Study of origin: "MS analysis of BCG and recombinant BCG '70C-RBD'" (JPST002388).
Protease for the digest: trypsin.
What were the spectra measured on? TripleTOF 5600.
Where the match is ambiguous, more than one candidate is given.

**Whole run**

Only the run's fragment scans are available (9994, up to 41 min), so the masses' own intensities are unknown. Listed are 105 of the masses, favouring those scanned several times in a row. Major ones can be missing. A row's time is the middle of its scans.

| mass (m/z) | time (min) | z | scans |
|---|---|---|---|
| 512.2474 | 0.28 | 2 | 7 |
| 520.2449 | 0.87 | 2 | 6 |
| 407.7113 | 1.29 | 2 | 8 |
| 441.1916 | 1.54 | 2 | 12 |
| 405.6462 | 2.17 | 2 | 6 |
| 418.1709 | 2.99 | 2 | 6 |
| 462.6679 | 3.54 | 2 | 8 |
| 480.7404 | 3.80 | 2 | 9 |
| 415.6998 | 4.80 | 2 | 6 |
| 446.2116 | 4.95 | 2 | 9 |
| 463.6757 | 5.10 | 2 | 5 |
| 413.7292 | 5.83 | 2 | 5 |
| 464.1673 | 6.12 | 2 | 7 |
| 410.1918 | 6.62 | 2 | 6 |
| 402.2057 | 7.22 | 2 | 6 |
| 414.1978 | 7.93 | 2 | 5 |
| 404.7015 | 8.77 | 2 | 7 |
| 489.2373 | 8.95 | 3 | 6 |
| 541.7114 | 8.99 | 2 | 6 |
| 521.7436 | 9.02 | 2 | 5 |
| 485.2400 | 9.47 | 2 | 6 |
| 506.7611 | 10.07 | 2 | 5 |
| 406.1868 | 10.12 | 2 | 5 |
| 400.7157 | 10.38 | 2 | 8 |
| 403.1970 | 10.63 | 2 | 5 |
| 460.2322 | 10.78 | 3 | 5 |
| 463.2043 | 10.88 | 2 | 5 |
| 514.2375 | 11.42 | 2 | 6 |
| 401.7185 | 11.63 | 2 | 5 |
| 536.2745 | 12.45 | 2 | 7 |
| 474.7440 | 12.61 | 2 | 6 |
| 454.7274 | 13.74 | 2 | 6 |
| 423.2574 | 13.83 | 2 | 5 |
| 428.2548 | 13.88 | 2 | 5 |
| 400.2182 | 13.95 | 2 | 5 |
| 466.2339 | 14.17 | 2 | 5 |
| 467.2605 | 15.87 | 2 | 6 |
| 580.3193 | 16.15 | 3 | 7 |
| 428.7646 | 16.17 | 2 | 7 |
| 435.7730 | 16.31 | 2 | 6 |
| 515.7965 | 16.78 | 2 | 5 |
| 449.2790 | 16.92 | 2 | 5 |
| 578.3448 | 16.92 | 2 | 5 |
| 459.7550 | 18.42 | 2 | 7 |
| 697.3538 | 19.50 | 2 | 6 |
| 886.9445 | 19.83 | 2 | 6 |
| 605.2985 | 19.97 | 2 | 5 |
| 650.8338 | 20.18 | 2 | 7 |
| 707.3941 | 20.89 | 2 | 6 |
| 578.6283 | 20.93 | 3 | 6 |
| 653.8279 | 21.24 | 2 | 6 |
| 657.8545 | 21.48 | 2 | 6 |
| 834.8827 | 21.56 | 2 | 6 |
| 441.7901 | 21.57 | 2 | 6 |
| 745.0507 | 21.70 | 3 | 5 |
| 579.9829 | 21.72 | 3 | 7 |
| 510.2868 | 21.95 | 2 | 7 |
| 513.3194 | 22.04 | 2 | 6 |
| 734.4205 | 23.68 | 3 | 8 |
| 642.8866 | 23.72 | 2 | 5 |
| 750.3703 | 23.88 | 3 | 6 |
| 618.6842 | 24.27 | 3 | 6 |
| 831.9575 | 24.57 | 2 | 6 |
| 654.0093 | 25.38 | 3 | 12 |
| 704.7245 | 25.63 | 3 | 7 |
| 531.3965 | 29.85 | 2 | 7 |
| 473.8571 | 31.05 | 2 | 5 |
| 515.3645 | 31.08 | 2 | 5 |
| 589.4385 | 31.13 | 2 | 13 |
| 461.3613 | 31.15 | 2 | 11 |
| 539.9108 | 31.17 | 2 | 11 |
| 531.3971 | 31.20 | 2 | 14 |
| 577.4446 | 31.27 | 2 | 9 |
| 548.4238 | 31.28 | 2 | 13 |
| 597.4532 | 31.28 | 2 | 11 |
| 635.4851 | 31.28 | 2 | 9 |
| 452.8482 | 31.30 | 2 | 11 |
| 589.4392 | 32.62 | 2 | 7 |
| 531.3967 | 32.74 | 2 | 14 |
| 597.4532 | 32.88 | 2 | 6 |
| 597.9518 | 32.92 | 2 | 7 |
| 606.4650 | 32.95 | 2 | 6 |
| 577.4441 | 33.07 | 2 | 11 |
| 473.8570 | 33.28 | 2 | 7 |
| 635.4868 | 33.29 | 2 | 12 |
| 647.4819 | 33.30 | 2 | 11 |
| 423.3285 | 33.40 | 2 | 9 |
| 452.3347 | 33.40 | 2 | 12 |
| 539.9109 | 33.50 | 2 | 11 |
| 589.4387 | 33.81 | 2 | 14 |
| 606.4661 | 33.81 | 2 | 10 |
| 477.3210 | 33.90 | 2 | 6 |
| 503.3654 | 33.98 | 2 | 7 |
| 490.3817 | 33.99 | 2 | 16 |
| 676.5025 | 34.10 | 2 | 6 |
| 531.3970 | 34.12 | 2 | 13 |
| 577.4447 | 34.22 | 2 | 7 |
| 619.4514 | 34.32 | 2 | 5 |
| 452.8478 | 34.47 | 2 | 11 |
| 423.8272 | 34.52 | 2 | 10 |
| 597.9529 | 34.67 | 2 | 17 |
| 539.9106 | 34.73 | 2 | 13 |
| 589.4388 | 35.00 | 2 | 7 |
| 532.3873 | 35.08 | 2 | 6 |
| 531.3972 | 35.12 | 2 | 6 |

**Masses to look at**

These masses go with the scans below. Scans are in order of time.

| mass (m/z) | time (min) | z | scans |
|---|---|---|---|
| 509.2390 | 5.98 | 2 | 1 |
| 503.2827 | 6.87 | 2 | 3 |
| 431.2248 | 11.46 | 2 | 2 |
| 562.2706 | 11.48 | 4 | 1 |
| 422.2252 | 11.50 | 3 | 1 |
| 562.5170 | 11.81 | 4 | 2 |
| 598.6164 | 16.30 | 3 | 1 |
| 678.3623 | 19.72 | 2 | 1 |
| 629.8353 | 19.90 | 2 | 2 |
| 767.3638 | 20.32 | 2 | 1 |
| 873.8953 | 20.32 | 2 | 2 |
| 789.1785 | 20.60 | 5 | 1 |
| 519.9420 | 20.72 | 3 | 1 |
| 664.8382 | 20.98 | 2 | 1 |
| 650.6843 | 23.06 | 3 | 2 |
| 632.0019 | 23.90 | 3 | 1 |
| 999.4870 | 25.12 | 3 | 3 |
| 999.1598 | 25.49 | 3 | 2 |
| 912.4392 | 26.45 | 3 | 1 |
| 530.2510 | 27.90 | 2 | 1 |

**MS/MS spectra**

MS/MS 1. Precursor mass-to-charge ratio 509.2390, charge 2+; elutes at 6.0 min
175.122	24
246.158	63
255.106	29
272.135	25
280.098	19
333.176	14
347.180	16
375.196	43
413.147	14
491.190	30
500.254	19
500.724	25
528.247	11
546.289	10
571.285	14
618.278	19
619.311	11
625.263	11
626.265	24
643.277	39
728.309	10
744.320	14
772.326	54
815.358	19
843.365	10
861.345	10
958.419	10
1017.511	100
Labelled peaks:
| m/z | ion |
|---|---|
| 175.12 | y1 +R |
| 246.16 | y2 +A |
| 375.20 | y3 +E |
| 618.28 | y6 +GAD |
| 861.35 | y8 +DQ |
| 272.14 | b2 +RD |
| 528.25 | b5 +QGA |
| 643.28 | b6 +D |
| 772.33 | b7 +E |
| 843.37 | b8 +A |
| 728.31 | y7-H2O |
| 255.11 | b2-NH3 |
| 625.26 | b6-H2O |
| 626.27 | b6-NH3 |
| 500.25 | a5 |
| 744.32 | a7 |
| 815.36 | a8 |
| 500.72 | prec-NH3^2+ |
Match: RDQGADEAR
Chance of being right: 0.99

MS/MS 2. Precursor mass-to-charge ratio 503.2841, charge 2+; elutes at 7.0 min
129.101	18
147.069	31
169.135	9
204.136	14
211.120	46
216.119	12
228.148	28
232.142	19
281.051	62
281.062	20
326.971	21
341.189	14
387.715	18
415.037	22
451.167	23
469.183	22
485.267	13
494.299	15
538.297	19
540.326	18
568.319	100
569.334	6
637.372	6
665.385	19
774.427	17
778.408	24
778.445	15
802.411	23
Labelled peaks:
| m/z | ion |
|---|---|
| 204.14 | y2 +GK |
| 341.19 | y3 +H |
| 778.41 | y8 |
| 228.15 | b2 +AR |
| 568.32 | b6 |
| 665.39 | b7 +P |
| 802.41 | b8 +H |
| 129.10 | y1-H2O |
| 211.12 | b2-NH3 |
| 540.33 | a6 |
| 637.37 | a7 |
| 774.43 | a8 |
Match: ARPVSGPHGK
Chance of being right: 0.90

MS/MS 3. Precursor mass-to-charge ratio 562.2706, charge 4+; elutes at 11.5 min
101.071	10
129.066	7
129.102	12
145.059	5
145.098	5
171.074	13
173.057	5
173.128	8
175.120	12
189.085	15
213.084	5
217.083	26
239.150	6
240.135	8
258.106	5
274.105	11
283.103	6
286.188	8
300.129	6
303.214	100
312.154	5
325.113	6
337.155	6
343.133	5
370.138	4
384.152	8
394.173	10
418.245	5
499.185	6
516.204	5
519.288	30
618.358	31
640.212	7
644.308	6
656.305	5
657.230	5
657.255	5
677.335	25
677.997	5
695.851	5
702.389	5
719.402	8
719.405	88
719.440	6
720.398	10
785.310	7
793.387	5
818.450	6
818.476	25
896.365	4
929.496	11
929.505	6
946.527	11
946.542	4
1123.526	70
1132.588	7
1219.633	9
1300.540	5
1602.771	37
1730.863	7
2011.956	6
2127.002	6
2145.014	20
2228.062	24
Labelled peaks:
| m/z | ion |
|---|---|
| 175.12 | y1 +R |
| 303.21 | y2 +K |
| 418.25 | y3 +D |
| 519.29 | y4 +T |
| 618.36 | y5 +V |
| 719.41 | y6 +T |
| 818.48 | y7 +V |
| 946.53 | y8 +Q |
| 1132.59 | y10 +GE |
| 1219.63 | y11 +S |
| 695.85 | y13^2+ +GN |
| 1602.77 | y15 +PD |
| 1730.86 | y16 +K |
| 677.34 | y19^3+ +GNQ |
| 2145.01 | y20 +D |
| 217.08 | b2 +TD |
| 274.11 | b3 +G |
| 516.20 | b5 +NQ |
| 644.31 | b6 +K |
| 1300.54 | b13 |
| 286.19 | y2-NH3 |
| 702.39 | y6-NH3 |
| 929.51 | y8-NH3 |
| 793.39 | y15-NH3^2+ |
| 2011.96 | y19-H2O |
| 2127.00 | y20-H2O |
| 370.14 | b4-H2O |
| 499.19 | b5-NH3 |
| 896.37 | b9-NH3 |
| 189.09 | a2 |
| 1123.53 | prec^2+ |
| 145.06 | int. SG |
| 173.06 | int. DG |
| 213.08 | int. PD |
| 258.11 | int. EQ |
| 300.13 | int. GNQ |
| 384.15 | int. PDGN |
| 101.07 | imm Q |
| 720.40 | y6 iso1 |
Match: TDGNQKPDGNSGEQVTVTDKR
Chance of being right: 0.99

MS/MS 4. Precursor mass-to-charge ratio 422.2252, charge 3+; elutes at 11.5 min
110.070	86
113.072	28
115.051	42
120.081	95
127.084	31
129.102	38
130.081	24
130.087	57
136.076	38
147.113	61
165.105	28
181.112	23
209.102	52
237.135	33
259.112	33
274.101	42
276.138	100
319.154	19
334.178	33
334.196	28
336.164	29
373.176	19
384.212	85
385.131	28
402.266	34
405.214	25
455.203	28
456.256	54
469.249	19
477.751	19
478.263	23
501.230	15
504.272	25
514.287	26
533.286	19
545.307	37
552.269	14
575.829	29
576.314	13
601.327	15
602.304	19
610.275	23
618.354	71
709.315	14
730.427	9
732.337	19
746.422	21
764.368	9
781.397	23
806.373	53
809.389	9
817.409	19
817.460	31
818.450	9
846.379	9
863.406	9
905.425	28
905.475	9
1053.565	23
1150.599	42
Labelled peaks:
| m/z | ion |
|---|---|
| 147.11 | y1 +K |
| 402.27 | y4 +GVV |
| 618.35 | y6 +SE |
| 746.42 | y7 +Q |
| 817.46 | y8 +A |
| 477.75 | y9^2+ +H |
| 1053.57 | y10 +V |
| 1150.60 | y11 +P |
| 575.83 | y11^2+ |
| 384.21 | y11^3+ |
| 115.05 | b2 +GG |
| 863.41 | b9 |
| 129.10 | y1-H2O |
| 130.09 | y1-NH3 |
| 514.29 | y5-NH3 |
| 601.33 | y6-NH3 |
| 469.25 | y9-NH3^2+ |
| 846.38 | b9-NH3 |
| 501.23 | b11-H2O^2+ |
| 274.10 | int. SEG |
| 373.18 | int. SEGV |
| 533.29 | int. PVHAQ |
| 110.07 | imm H |
| 818.45 | y8 iso1 |
Match: GGPVHAQSEGVVK
Chance of being right: 0.95

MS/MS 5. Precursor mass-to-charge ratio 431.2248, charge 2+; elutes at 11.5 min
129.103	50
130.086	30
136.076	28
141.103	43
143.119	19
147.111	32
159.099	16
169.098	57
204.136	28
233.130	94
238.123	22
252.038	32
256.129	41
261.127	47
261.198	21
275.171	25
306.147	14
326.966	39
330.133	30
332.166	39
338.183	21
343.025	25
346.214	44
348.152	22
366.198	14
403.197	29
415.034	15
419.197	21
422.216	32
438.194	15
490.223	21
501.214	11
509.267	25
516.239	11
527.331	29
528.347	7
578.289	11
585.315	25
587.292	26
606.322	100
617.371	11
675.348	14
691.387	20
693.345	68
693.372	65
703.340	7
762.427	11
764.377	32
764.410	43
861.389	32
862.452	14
Labelled peaks:
| m/z | ion |
|---|---|
| 147.11 | y1 +K |
| 204.14 | y2 +G |
| 275.17 | y3 +A |
| 346.21 | y4 +A |
| 509.27 | y5 +Y |
| 606.32 | y6 +P |
| 693.35 | y7 +S |
| 764.41 | y8 +A |
| 169.10 | b2 +PA |
| 256.13 | b3 +S |
| 516.24 | b5 +PY |
| 587.29 | b6 +A |
| 129.10 | y1-H2O |
| 130.09 | y1-NH3 |
| 675.35 | y7-H2O |
| 338.18 | y7-H2O^2+ |
| 238.12 | b3-H2O |
| 141.10 | a2 |
| 422.22 | prec-H2O^2+ |
| 233.13 | int. PY-CO |
| 261.13 | int. PY |
| 306.15 | int. YAA |
| 348.15 | int. SPY |
| 403.20 | int. PYAA |
| 419.20 | int. ASPY |
| 136.08 | imm Y |
Match: PASPYAAGK
Chance of being right: 0.99

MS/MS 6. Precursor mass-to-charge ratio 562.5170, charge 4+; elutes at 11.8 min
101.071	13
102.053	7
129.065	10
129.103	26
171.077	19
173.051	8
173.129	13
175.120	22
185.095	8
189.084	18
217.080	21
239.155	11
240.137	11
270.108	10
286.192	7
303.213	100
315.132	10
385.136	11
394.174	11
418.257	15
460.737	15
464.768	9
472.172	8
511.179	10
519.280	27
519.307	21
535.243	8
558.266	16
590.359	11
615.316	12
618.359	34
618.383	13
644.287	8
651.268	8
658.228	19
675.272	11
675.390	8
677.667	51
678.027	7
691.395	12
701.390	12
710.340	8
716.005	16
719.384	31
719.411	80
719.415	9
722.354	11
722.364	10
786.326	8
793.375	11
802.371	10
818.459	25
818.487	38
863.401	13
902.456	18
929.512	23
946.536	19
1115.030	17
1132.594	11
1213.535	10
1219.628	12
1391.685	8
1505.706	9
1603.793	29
Relative to scan 3, the neutral mass is about 0.99 Da heavier. Shared peaks include scan 3's y2, y4, y5, y6, y7, y8, y10 and y11. Shifted by that mass, divided by the ion's charge: scan 3's y19^3+ to 677.67.
Labelled peaks:
| m/z | ion |
|---|---|
| 175.12 | y1 +R |
| 303.21 | y2 +K |
| 418.26 | y3 +D |
| 519.28 | y4 +T |
| 618.36 | y5 +V |
| 719.41 | y6 +T |
| 818.49 | y7 +V |
| 946.54 | y8 +Q |
| 1132.59 | y10 +GE |
| 1219.63 | y11 +S |
| 1391.69 | y13 +GN(deam) |
| 1603.79 | y15 +PD |
| 802.37 | y15^2+ |
| 535.24 | y15^3+ |
| 677.67 | y19^3+ |
| 716.01 | y20^3+ +D |
| 217.08 | b2 +TD |
| 644.29 | b6 |
| 651.27 | b13^2+ |
| 286.19 | y2-NH3 |
| 701.39 | y6-H2O |
| 929.51 | y8-NH3 |
| 464.77 | y8-H2O^2+ |
| 793.38 | y15-H2O^2+ |
| 189.08 | a2 |
| 558.27 | prec-NH3^4+ |
| 270.11 | int. PDG |
| 315.13 | int. GEQ |
| 385.14 | int. PDGN(deam) |
| 472.17 | int. PDGN(deam)S |
| 101.07 | imm Q |
| 102.05 | imm E |
Match: TDGNQKPDGN(deam)SGEQVTVTDKR
Chance of being right: 0.80
Competing matches: TDGN(deam)QKPDGNSGEQVTVTDKR, 0.10
The fragments leave the site open.

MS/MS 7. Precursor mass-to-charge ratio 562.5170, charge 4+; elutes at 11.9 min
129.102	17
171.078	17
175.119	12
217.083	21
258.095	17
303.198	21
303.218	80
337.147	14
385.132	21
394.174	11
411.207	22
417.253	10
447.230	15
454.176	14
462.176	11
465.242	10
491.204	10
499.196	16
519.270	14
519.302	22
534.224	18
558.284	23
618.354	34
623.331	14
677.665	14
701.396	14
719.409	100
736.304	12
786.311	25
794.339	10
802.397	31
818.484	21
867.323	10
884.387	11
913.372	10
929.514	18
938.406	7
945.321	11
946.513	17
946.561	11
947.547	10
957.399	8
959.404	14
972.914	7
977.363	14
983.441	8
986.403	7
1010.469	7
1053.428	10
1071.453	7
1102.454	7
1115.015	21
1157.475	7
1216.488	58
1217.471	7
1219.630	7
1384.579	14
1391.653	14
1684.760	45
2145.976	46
Relative to scan 3, the neutral mass is about 0.99 Da heavier. Recurring here: that scan's y1, y2, y4, y5, y6, y7, y8 and y11. Moved by the same mass, divided by the ion's charge: scan 3's y19^3+ to 677.67, y20 to 2145.98.
Labelled peaks:
| m/z | ion |
|---|---|
| 175.12 | y1 +R |
| 303.22 | y2 +K |
| 519.30 | y4 +TD |
| 618.35 | y5 +V |
| 719.41 | y6 +T |
| 818.48 | y7 +V |
| 946.51 | y8 +Q |
| 1219.63 | y11 +SGE |
| 1391.65 | y13 +GN(deam) |
| 802.40 | y15^2+ +PD |
| 677.67 | y19^3+ |
| 2145.98 | y20 +D |
| 217.08 | b2 +TD |
| 913.37 | b9 |
| 972.91 | b19^2+ |
| 701.40 | y6-H2O |
| 929.51 | y8-NH3 |
| 465.24 | y8-NH3^2+ |
| 558.28 | y10-NH3^2+ |
| 499.20 | b5-NH3 |
| 385.13 | int. PDGN(deam) |
Match: TDGNQKPDGN(deam)SGEQVTVTDKR
Chance of being right: 0.75
Competing matches: TDGN(deam)QKPDGNSGEQVTVTDKR, 0.10
The fragments leave the site open.

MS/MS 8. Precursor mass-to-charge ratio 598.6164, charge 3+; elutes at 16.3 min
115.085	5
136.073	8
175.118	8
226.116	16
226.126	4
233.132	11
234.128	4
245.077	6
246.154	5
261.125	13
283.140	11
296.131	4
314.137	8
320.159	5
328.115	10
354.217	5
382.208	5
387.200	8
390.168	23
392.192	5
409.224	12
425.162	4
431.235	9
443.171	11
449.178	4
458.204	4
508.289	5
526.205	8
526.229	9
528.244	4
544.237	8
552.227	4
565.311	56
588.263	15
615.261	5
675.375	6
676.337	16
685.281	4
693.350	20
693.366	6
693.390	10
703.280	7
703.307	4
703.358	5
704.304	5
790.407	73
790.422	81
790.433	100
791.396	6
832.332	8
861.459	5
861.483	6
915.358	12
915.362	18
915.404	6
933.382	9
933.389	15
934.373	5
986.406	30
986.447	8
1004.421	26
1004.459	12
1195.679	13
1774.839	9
Labelled peaks:
| m/z | ion |
|---|---|
| 175.12 | y1 +R |
| 246.15 | y2 +A |
| 409.22 | y3 +Y |
| 508.29 | y4 +V |
| 565.31 | y5 +G |
| 693.37 | y6 +Q |
| 790.42 | y7 +P |
| 861.46 | y8 +A |
| 431.24 | y8^2+ |
| 261.13 | b2 +PY |
| 390.17 | b3 +E |
| 588.26 | b5 +PT |
| 703.28 | b6 +D |
| 832.33 | b7 +E |
| 933.38 | b8 +T |
| 1004.42 | b9 +A |
| 392.19 | y3-NH3 |
| 676.34 | y6-NH3 |
| 387.20 | y7-NH3^2+ |
| 685.28 | b6-H2O |
| 915.36 | b8-H2O |
| 986.41 | b9-H2O |
| 233.13 | a2 |
| 226.12 | int. PQ |
| 245.08 | int. DE |
| 283.14 | int. PQG |
| 314.14 | int. PTD |
| 320.16 | int. GVY |
| 382.21 | int. PQGV |
| 443.17 | int. EPTD |
| 615.26 | int. PTDETA |
| 136.07 | imm Y |
| 934.37 | b8 iso1 |
Match: PYEPTDETAPQGVYAR
Chance of being right: 0.99

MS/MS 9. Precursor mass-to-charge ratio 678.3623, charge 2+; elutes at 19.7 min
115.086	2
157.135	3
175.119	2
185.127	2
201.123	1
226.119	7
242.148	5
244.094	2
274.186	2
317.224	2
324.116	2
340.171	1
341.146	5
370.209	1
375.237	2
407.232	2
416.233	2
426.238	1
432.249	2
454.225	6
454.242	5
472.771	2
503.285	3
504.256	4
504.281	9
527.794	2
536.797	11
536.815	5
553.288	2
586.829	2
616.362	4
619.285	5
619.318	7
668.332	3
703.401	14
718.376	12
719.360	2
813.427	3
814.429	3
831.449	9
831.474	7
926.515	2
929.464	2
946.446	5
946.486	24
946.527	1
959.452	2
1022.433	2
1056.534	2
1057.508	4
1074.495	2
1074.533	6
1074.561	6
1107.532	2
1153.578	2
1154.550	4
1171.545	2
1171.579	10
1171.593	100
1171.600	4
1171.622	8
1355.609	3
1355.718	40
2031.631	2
Labelled peaks:
| m/z | ion |
|---|---|
| 175.12 | y1 +R |
| 274.19 | y2 +V |
| 375.24 | y3 +T |
| 504.28 | y4 +E |
| 619.32 | y5 +D |
| 718.38 | y6 +V |
| 831.45 | y7 +L |
| 416.23 | y7^2+ |
| 946.49 | y8 +D |
| 1074.53 | y9 +Q |
| 1171.59 | y10 +P |
| 185.13 | b2 +AI |
| 813.43 | y7-H2O |
| 814.43 | y7-NH3 |
| 407.23 | y7-H2O^2+ |
| 929.46 | y8-NH3 |
| 1056.53 | y9-H2O |
| 1057.51 | y9-NH3 |
| 1153.58 | y10-H2O |
| 1154.55 | y10-NH3 |
| 157.14 | a2 |
| 1355.72 | prec |
| 201.12 | int. TV |
| 226.12 | int. PQ |
| 244.09 | int. QD |
| 341.15 | int. PQD |
| 454.23 | int. IPQD |
| 668.33 | int. PQDLVD |
Match: AIPQDLVDETVR
Chance of being right: 0.99

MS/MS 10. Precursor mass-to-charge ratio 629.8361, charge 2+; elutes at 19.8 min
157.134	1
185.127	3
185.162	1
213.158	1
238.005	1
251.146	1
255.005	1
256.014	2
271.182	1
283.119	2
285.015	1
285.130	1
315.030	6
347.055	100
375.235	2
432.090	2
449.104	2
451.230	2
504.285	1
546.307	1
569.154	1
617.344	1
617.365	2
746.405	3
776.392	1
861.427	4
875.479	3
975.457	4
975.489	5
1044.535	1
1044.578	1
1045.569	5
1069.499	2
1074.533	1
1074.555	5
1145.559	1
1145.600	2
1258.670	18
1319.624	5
Labelled peaks:
| m/z | ion |
|---|---|
| 375.24 | y3 +SLR |
| 504.29 | y4 +E |
| 617.37 | y5 +L |
| 746.41 | y6 +E |
| 861.43 | y7 +D |
| 975.49 | y8 +N |
| 1074.53 | y9 +V |
| 1145.60 | y10 +A |
| 185.13 | b2 +IA |
| 271.18 | y2-NH3 |
| 157.13 | a2 |
| 1258.67 | prec |
Match: IAVNDELESLR
Chance of being right: 0.90

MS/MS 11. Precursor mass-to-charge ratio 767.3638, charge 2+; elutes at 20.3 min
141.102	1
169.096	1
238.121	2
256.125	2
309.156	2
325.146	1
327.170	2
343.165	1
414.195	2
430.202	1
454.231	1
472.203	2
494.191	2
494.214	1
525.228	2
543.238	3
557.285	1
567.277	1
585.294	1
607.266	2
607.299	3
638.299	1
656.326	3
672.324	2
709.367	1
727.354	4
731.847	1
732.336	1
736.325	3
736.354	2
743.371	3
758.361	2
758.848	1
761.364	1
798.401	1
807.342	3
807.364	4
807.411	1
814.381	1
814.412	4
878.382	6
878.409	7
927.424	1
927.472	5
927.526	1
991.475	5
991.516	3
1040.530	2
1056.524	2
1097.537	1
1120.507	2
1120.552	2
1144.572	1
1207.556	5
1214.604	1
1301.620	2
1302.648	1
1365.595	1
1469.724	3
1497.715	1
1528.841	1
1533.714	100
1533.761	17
Labelled peaks:
| m/z | ion |
|---|---|
| 494.21 | y4 |
| 607.30 | y5 +L |
| 736.33 | y6 +E |
| 807.36 | y7 +A |
| 878.41 | y8 +A |
| 991.48 | y9 +L |
| 1120.55 | y10 +E |
| 1207.56 | y11 +S |
| 1365.60 | y13 +SA |
| 731.85 | y14^2+ +P |
| 169.10 | b2 +AP |
| 256.13 | b3 +S |
| 327.17 | b4 +A |
| 414.20 | b5 +S |
| 543.24 | b6 +E |
| 656.33 | b7 +L |
| 727.35 | b8 +A |
| 798.40 | b9 +A |
| 927.42 | b10 +E |
| 1040.53 | b11 +L |
| 1097.54 | b12 +G |
| 430.20 | y4-CH4SO |
| 672.32 | y6-CH4SO |
| 743.37 | y7-CH4SO |
| 814.41 | y8-CH4SO |
| 927.47 | y9-CH4SO |
| 1056.52 | y10-CH4SO |
| 1214.60 | y12-CH4SO |
| 1301.62 | y13-CH4SO |
| 238.12 | b3-H2O |
| 309.16 | b4-H2O |
| 525.23 | b6-H2O |
| 638.30 | b7-H2O |
| 709.37 | b8-H2O |
| 141.10 | a2 |
| 758.36 | prec-H2O^2+ |
| 758.85 | prec-NH3^2+ |
| 1533.71 | prec |
| 343.17 | int. PSAS |
| 472.20 | int. PSASE |
Match: APSASELAAELGM(ox)DR
Chance of being right: 0.99

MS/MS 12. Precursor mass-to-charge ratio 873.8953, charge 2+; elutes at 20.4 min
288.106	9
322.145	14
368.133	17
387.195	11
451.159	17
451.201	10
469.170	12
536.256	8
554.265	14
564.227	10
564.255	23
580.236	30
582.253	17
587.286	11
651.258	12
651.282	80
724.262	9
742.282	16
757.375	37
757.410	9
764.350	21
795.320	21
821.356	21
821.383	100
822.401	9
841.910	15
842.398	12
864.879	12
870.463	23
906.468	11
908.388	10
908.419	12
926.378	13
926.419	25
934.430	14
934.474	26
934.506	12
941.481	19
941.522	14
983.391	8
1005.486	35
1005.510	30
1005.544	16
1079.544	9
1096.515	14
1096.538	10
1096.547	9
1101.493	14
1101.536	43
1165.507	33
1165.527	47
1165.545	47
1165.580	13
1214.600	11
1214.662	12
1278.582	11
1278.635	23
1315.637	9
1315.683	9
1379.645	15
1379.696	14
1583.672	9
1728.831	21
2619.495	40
Labelled peaks:
| m/z | ion |
|---|---|
| 322.15 | y2 +M(ox)R |
| 451.20 | y3 +E |
| 580.24 | y4 +E |
| 651.28 | y5 +A |
| 764.35 | y6 +I |
| 821.38 | y7 +G |
| 934.47 | y8 +L |
| 1005.51 | y9 +A |
| 1165.53 | y10 +C(cam) |
| 1278.64 | y11 +L |
| 1379.65 | y12 +T |
| 1583.67 | y14 +GM(ox) |
| 368.13 | b3 +YGM(ox) |
| 469.17 | b4 +T |
| 582.25 | b5 +L |
| 742.28 | b6 +C(cam) |
| 926.42 | b8 +AL |
| 1096.52 | b10 +GI |
| 387.20 | y3-CH4SO |
| 757.38 | y7-CH4SO |
| 870.46 | y8-CH4SO |
| 1101.54 | y10-CH4SO |
| 1214.60 | y11-CH4SO |
| 451.16 | b4-H2O |
| 564.26 | b5-H2O |
| 724.26 | b6-H2O |
| 795.32 | b7-H2O |
| 908.39 | b8-H2O |
| 1278.58 | b12-H2O |
| 554.27 | a5 |
| 864.88 | prec-H2O^2+ |
Match: YGM(ox)TLC(cam)ALGIAEEM(ox)R
Chance of being right: 0.99

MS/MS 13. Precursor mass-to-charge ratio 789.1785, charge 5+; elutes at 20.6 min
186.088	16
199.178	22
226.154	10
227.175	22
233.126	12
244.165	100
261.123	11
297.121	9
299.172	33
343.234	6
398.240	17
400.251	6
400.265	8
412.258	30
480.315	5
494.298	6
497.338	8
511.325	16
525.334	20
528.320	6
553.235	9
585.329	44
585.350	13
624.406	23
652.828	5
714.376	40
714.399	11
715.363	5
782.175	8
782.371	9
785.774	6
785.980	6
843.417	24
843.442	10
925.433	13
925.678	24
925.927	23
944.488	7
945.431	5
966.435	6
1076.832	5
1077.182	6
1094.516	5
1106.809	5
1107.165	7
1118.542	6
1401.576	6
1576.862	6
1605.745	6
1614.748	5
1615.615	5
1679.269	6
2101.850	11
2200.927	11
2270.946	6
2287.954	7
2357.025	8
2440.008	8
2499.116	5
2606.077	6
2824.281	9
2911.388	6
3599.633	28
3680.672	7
Labelled peaks:
| m/z | ion |
|---|---|
| 244.17 | y2 +PK |
| 343.23 | y3 +V |
| 400.25 | y4 +G |
| 528.32 | y5 +Q |
| 585.33 | y6 +G |
| 714.38 | y7 +E |
| 843.42 | y8 +E |
| 944.49 | y9 +T |
| 1118.54 | y11 +SS |
| 1106.81 | y28^3+ |
| 227.18 | b2 +II |
| 412.26 | b4 +GQ |
| 525.33 | b5 +I |
| 624.41 | b6 +V |
| 2824.28 | b23 |
| 2911.39 | b24 +S |
| 1614.75 | b27^2+ +STE |
| 1076.83 | b27^3+ |
| 1679.27 | b28^2+ +E |
| 3599.63 | b31 +GQG |
| 226.15 | y2-H2O |
| 1605.75 | b27-H2O^2+ |
| 3680.67 | b32-H2O |
| 199.18 | a2 |
| 497.34 | a5 |
| 785.77 | prec-NH3^5+ |
| 186.09 | int. GQ |
| 233.13 | int. PY-CO |
| 261.12 | int. PY |
| 299.17 | int. IGQ |
| 398.24 | int. GQIV |
| 553.24 | int. PYYE |
| 785.98 | prec-NH3^5+ iso1 |
| 1077.18 | b27^3+ iso1 |
Match: IIGQIVPYYEPM(ox)YHHEDHPEIFVSSTEEGQGVPK
Chance of being right: 0.90

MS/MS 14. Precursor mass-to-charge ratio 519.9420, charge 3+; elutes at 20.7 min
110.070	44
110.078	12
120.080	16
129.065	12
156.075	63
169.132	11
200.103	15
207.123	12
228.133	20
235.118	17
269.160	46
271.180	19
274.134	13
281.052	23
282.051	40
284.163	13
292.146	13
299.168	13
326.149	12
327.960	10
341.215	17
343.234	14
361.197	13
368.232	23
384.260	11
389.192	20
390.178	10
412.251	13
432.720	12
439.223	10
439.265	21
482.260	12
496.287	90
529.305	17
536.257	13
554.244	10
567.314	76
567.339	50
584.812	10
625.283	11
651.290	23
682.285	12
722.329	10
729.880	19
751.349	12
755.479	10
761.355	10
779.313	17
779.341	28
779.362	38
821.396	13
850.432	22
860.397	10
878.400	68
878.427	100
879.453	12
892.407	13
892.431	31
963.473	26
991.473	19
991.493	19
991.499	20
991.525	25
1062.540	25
Labelled peaks:
| m/z | ion |
|---|---|
| 156.08 | y1 +H |
| 269.16 | y2 +L |
| 368.23 | y3 +V |
| 439.27 | y4 +A |
| 496.29 | y5 +G |
| 567.31 | y6 +A |
| 284.16 | y6^2+ |
| 729.88 | y15^2+ |
| 821.40 | b8 |
| 878.43 | b9 +G |
| 991.50 | b10 +I |
| 1062.54 | b11 +A |
| 860.40 | b9-H2O |
| 169.13 | a2 |
| 129.07 | int. AG |
| 200.10 | int. AGA |
| 207.12 | int. PH-CO |
| 228.13 | int. GAV |
| 235.12 | int. PH |
| 299.17 | int. GIAG |
| 341.22 | int. GAVL |
| 389.19 | int. PGPH |
| 536.26 | int. PGPHF |
| 651.29 | int. PGPHFD |
| 110.07 | imm H |
| 120.08 | imm F |
Match: VPGPHFDAGIAGAVLH
Chance of being right: 0.99

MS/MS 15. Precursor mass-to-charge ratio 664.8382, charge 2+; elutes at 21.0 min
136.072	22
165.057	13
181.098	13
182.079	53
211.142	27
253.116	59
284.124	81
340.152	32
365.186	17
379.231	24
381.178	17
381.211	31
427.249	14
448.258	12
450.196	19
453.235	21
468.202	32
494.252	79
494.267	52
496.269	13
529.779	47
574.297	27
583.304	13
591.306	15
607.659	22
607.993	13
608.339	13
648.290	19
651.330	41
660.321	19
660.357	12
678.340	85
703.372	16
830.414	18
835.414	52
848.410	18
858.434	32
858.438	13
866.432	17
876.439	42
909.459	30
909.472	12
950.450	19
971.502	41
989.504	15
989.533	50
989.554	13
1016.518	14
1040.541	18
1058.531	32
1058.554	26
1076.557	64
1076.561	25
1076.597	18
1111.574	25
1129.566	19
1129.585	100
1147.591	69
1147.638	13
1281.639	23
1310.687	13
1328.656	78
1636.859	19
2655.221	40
Labelled peaks:
| m/z | ion |
|---|---|
| 182.08 | y1 +Y |
| 253.12 | y2 +A |
| 340.15 | y3 +S |
| 453.24 | y4 +L |
| 651.33 | y6 +PT |
| 835.41 | y8 +PS |
| 950.45 | y9 +D |
| 211.14 | b2 +PL |
| 379.23 | b4 +PA |
| 494.27 | b5 +D |
| 591.31 | b6 +P |
| 678.34 | b7 +S |
| 876.44 | b9 +PT |
| 989.53 | b10 +L |
| 1076.56 | b11 +S |
| 1147.59 | b12 +A |
| 660.32 | b7-H2O |
| 858.43 | b9-H2O |
| 971.50 | b10-H2O |
| 1058.55 | b11-H2O |
| 1129.59 | b12-H2O |
| 1328.66 | prec |
| 284.12 | int. PAD |
| 381.18 | int. PADP |
| 468.20 | int. PADPS |
| 496.27 | int. PSPTL |
| 583.30 | int. PSPTLS |
Match: PLPADPSPTLSAY
Chance of being right: 0.99

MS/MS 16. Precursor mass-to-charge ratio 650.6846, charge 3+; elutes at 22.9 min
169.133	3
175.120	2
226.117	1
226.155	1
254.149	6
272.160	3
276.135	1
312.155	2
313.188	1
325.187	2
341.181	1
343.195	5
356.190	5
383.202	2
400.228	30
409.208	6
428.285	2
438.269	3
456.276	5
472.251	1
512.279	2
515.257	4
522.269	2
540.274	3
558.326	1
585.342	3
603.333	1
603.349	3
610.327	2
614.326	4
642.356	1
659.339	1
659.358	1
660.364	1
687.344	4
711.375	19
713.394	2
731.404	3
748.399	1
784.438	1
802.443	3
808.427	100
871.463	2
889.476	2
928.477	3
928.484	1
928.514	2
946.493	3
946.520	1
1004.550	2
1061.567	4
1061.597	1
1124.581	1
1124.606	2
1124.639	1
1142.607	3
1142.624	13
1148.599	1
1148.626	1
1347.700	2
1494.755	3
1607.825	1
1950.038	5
Labelled peaks:
| m/z | ion |
|---|---|
| 175.12 | y1 +R |
| 400.23 | y3 +PQ |
| 515.26 | y4 +D |
| 614.33 | y5 +V |
| 711.38 | y6 +P |
| 356.19 | y6^2+ |
| 808.43 | y7 +P |
| 1004.55 | y9 +PV |
| 1061.57 | y10 +G |
| 1148.60 | y11 +S |
| 610.33 | y12^2+ +A |
| 1347.70 | y14 +GA |
| 1494.76 | y15 +F |
| 1607.83 | y16 +L |
| 272.16 | b3 +GTL |
| 343.20 | b4 +A |
| 456.28 | b5 +L |
| 603.35 | b6 +F |
| 660.36 | b7 +G |
| 731.40 | b8 +A |
| 802.44 | b9 +A |
| 889.48 | b10 +S |
| 946.49 | b11 +G |
| 1142.62 | b13 +PV |
| 383.20 | y3-NH3 |
| 254.15 | b3-H2O |
| 325.19 | b4-H2O |
| 438.27 | b5-H2O |
| 585.34 | b6-H2O |
| 642.36 | b7-H2O |
| 713.39 | b8-H2O |
| 784.44 | b9-H2O |
| 871.46 | b10-H2O |
| 928.48 | b11-H2O |
| 1124.61 | b13-H2O |
| 428.29 | a5 |
| 1950.04 | prec |
| 226.12 | int. PQ |
| 276.14 | int. FGA |
| 312.16 | int. PVD |
| 341.18 | int. SGPV |
| 409.21 | int. PPVD |
Match: GTLALFGAASGPVPPVDPQR
Chance of being right: 0.99

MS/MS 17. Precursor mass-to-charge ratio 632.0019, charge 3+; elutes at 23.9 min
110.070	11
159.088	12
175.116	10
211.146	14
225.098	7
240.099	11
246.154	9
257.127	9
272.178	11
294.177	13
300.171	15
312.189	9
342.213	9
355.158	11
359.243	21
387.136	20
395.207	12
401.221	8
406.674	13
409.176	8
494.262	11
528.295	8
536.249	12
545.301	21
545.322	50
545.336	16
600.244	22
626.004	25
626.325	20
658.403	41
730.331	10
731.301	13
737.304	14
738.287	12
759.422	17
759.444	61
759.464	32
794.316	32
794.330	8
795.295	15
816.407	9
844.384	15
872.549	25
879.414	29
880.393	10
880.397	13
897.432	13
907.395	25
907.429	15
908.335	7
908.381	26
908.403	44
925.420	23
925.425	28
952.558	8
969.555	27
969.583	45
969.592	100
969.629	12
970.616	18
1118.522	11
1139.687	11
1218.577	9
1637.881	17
Labelled peaks:
| m/z | ion |
|---|---|
| 175.12 | y1 +R |
| 246.15 | y2 +A |
| 359.24 | y3 +L |
| 545.32 | y4 +W |
| 658.40 | y5 +L |
| 759.44 | y6 +T |
| 872.55 | y7 +L |
| 969.59 | y8 +P |
| 1139.69 | y10 +GL |
| 1637.88 | y14 |
| 257.13 | b2 +QQ |
| 406.67 | b7^2+ |
| 925.42 | b8 +L |
| 342.21 | y3-NH3 |
| 528.30 | y4-NH3 |
| 952.56 | y8-NH3 |
| 240.10 | b2-NH3 |
| 387.14 | b3-NH3 |
| 600.24 | b5-H2O |
| 737.30 | b6-H2O |
| 738.29 | b6-NH3 |
| 794.33 | b7-H2O |
| 795.30 | b7-NH3 |
| 907.40 | b8-H2O |
| 908.40 | b8-NH3 |
| 1118.52 | b10-NH3 |
| 1218.58 | b11-H2O |
| 816.41 | b14-NH3^2+ |
| 897.43 | a8 |
| 626.00 | prec-H2O^3+ |
| 626.33 | prec-NH3^3+ |
| 211.15 | int. LP |
| 272.18 | int. LW-CO |
| 294.18 | int. PLT-H2O |
| 300.17 | int. LW |
| 312.19 | int. PLT |
| 401.22 | int. TLW |
| 110.07 | imm H |
Match: QQM(ox)VDHGLPLTLWLAR
Chance of being right: 0.99

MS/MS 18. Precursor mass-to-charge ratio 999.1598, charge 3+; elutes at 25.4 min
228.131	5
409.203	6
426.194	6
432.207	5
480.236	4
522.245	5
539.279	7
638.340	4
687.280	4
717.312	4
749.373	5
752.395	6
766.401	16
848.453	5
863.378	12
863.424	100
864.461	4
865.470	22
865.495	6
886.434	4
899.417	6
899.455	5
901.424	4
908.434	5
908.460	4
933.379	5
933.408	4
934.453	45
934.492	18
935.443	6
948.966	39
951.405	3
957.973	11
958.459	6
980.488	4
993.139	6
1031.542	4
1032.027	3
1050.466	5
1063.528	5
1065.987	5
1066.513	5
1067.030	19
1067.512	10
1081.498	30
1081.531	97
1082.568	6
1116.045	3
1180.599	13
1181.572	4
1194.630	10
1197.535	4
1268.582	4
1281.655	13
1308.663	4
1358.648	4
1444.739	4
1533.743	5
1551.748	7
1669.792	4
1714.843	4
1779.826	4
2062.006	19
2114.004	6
Labelled peaks:
| m/z | ion |
|---|---|
| 409.20 | y3 +FDK |
| 480.24 | y4 +A |
| 863.42 | y8 |
| 432.21 | y8^2+ |
| 934.45 | y9 +A |
| 1180.60 | y11 +VF |
| 1281.66 | y12 +T |
| 1444.74 | y13 +Y |
| 901.42 | y17^2+ |
| 957.97 | y18^2+ +L |
| 1065.99 | y20^2+ +DT |
| 228.13 | b2 +LN |
| 539.28 | b5 +PDV |
| 766.40 | b7 +NL |
| 865.47 | b8 +V |
| 980.49 | b9 +D |
| 1081.53 | b10 +T |
| 1194.63 | b11 +L |
| 1308.66 | b12 +N |
| 1551.75 | b15 +GGE |
| 1714.84 | b16 +Y |
| 2062.01 | b19 +TVF |
| 1669.79 | y16-H2O |
| 948.97 | y18-H2O^2+ |
| 2114.00 | y20-NH3 |
| 522.25 | b5-NH3 |
| 749.37 | b7-NH3 |
| 848.45 | b8-NH3 |
| 1063.53 | b10-H2O |
| 1533.74 | b15-H2O |
| 993.14 | prec-H2O^3+ |
| 426.19 | int. NPDV |
| 638.34 | int. PDVNLV |
| 935.44 | y9 iso1 |
| 958.46 | y18^2+ iso1 |
Match: LNPDVNLVDTLNGGEYTVFAPTNAAFDK
Chance of being right: 0.99

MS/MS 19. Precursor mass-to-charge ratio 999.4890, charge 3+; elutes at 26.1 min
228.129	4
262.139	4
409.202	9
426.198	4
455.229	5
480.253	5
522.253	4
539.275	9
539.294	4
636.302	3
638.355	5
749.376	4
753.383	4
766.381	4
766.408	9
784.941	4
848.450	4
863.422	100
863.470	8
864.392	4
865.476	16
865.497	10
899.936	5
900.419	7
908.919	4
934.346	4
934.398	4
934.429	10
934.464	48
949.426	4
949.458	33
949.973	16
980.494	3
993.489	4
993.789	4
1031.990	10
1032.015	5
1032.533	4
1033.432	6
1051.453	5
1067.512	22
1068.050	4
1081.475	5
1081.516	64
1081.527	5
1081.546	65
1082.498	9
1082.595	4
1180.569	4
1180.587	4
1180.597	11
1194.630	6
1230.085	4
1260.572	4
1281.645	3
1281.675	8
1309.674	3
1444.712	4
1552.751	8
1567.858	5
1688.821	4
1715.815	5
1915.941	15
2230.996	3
Compared with scan 18, this peptide measures about 0.99 Da heavier. Shared peaks include that scan's b10, b11, y3, y8, y9, y11, y12 and y13. Shifted by that mass: that scan's b12 to 1309.67, b15 to 1552.75, b16 to 1715.82.
Labelled peaks:
| m/z | ion |
|---|---|
| 262.14 | y2 +DK |
| 409.20 | y3 +F |
| 480.25 | y4 +A |
| 766.38 | y7 +TNA |
| 863.42 | y8 +P |
| 934.46 | y9 +A |
| 1081.53 | y10 +F |
| 1180.60 | y11 +V |
| 1281.65 | y12 +T |
| 1444.71 | y13 +Y |
| 2231.00 | y21 |
| 228.13 | b2 +LN |
| 539.28 | b5 +PDV |
| 766.41 | b7 +NL |
| 865.48 | b8 +V |
| 980.49 | b9 +D |
| 1081.55 | b10 +T |
| 1194.63 | b11 +L |
| 1309.67 | b12 +N(deam) |
| 1552.75 | b15 +GGE |
| 1715.82 | b16 +Y |
| 1915.94 | b18 +TV |
| 949.46 | y18-H2O^2+ |
| 522.25 | b5-NH3 |
| 636.30 | b6-NH3 |
| 749.38 | b7-NH3 |
| 848.45 | b8-NH3 |
| 1281.68 | a12 |
| 993.49 | prec-H2O^3+ |
| 993.79 | prec-NH3^3+ |
| 426.20 | int. NPDV |
| 455.23 | int. PTNAA |
| 638.36 | int. PDVNLV |
| 949.97 | y18-H2O^2+ iso1 |
Match: LNPDVNLVDTLN(deam)GGEYTVFAPTNAAFDK
Chance of being right: 0.95

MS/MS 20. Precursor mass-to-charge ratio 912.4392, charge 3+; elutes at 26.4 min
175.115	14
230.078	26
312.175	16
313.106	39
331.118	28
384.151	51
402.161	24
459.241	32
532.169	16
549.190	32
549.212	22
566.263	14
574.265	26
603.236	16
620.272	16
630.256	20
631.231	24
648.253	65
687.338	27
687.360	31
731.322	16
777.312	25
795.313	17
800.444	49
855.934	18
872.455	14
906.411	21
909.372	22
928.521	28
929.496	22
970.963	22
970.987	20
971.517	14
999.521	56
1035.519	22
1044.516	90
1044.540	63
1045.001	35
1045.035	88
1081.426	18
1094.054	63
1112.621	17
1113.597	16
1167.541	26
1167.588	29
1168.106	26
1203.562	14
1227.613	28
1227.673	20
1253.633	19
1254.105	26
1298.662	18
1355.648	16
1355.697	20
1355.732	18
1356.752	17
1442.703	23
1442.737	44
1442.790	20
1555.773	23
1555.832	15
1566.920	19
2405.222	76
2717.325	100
Labelled peaks:
| m/z | ion |
|---|---|
| 175.12 | y1 +R |
| 312.18 | y2 +H |
| 459.24 | y3 +F |
| 574.27 | y4 +D |
| 687.36 | y5 +L |
| 800.44 | y6 +L |
| 928.52 | y7 +Q |
| 999.52 | y8 +A |
| 1112.62 | y9 +L |
| 1227.67 | y10 +D |
| 1298.66 | y11 +A |
| 1355.70 | y12 +G |
| 1442.74 | y13 +S |
| 1555.83 | y14 +L |
| 970.99 | y18^2+ |
| 1044.54 | y19^2+ +F |
| 1094.05 | y20^2+ +V |
| 1167.59 | y21^2+ +M(ox) |
| 2405.22 | y22 +A |
| 1253.63 | y23^2+ +T |
| 230.08 | b2 +ND |
| 331.12 | b3 +T |
| 402.16 | b4 +A |
| 549.19 | b5 +M(ox) |
| 648.25 | b6 +V |
| 795.31 | b7 +F |
| 909.37 | b8 +N |
| 1081.43 | b10 +GD |
| 1035.52 | y19-H2O^2+ |
| 313.11 | b3-H2O |
| 384.15 | b4-H2O |
| 532.17 | b5-NH3 |
| 630.26 | b6-H2O |
| 631.23 | b6-NH3 |
| 777.31 | b7-H2O |
| 620.27 | a6 |
| 906.41 | prec-H2O^3+ |
| 1045.04 | y19^2+ iso1 |
| 1168.11 | y21^2+ iso1 |
Match: NDTAM(ox)VFNGDVLSGADLAQLLDFHR
Chance of being right: 0.99

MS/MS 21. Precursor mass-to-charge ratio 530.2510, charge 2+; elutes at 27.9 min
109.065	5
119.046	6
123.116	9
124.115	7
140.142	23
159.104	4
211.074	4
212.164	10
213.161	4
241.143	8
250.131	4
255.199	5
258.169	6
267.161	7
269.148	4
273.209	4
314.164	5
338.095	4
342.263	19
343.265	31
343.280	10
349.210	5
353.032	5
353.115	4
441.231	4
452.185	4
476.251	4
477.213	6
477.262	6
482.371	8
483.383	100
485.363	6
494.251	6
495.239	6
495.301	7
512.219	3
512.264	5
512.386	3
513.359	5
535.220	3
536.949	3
Labelled peaks: -
Match: unidentified

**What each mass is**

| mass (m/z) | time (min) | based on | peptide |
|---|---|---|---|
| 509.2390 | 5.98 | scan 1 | RDQGADEAR |
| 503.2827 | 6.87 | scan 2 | ARPVSGPHGK |
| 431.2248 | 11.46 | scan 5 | PASPYAAGK |
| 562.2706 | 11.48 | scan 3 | TDGNQKPDGNSGEQVTVTDKR |
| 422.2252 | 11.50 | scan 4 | GGPVHAQSEGVVK |
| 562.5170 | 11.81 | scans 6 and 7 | TDGNQKPDGN(deam)SGEQVTVTDKR (site uncertain) |
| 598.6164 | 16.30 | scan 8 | PYEPTDETAPQGVYAR |
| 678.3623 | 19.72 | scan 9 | AIPQDLVDETVR |
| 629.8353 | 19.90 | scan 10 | IAVNDELESLR |
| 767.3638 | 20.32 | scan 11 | APSASELAAELGM(ox)DR |
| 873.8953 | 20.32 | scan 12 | YGM(ox)TLC(cam)ALGIAEEM(ox)R |
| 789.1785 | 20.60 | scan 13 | IIGQIVPYYEPM(ox)YHHEDHPEIFVSSTEEGQGVPK |
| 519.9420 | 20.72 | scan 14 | VPGPHFDAGIAGAVLH |
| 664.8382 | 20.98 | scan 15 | PLPADPSPTLSAY |
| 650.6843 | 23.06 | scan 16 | GTLALFGAASGPVPPVDPQR |
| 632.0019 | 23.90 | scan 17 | QQM(ox)VDHGLPLTLWLAR |
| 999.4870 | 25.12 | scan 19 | LNPDVNLVDTLN(deam)GGEYTVFAPTNAAFDK |
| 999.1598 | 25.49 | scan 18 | LNPDVNLVDTLNGGEYTVFAPTNAAFDK |
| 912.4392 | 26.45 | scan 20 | NDTAM(ox)VFNGDVLSGADLAQLLDFHR |
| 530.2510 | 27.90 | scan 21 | not assigned |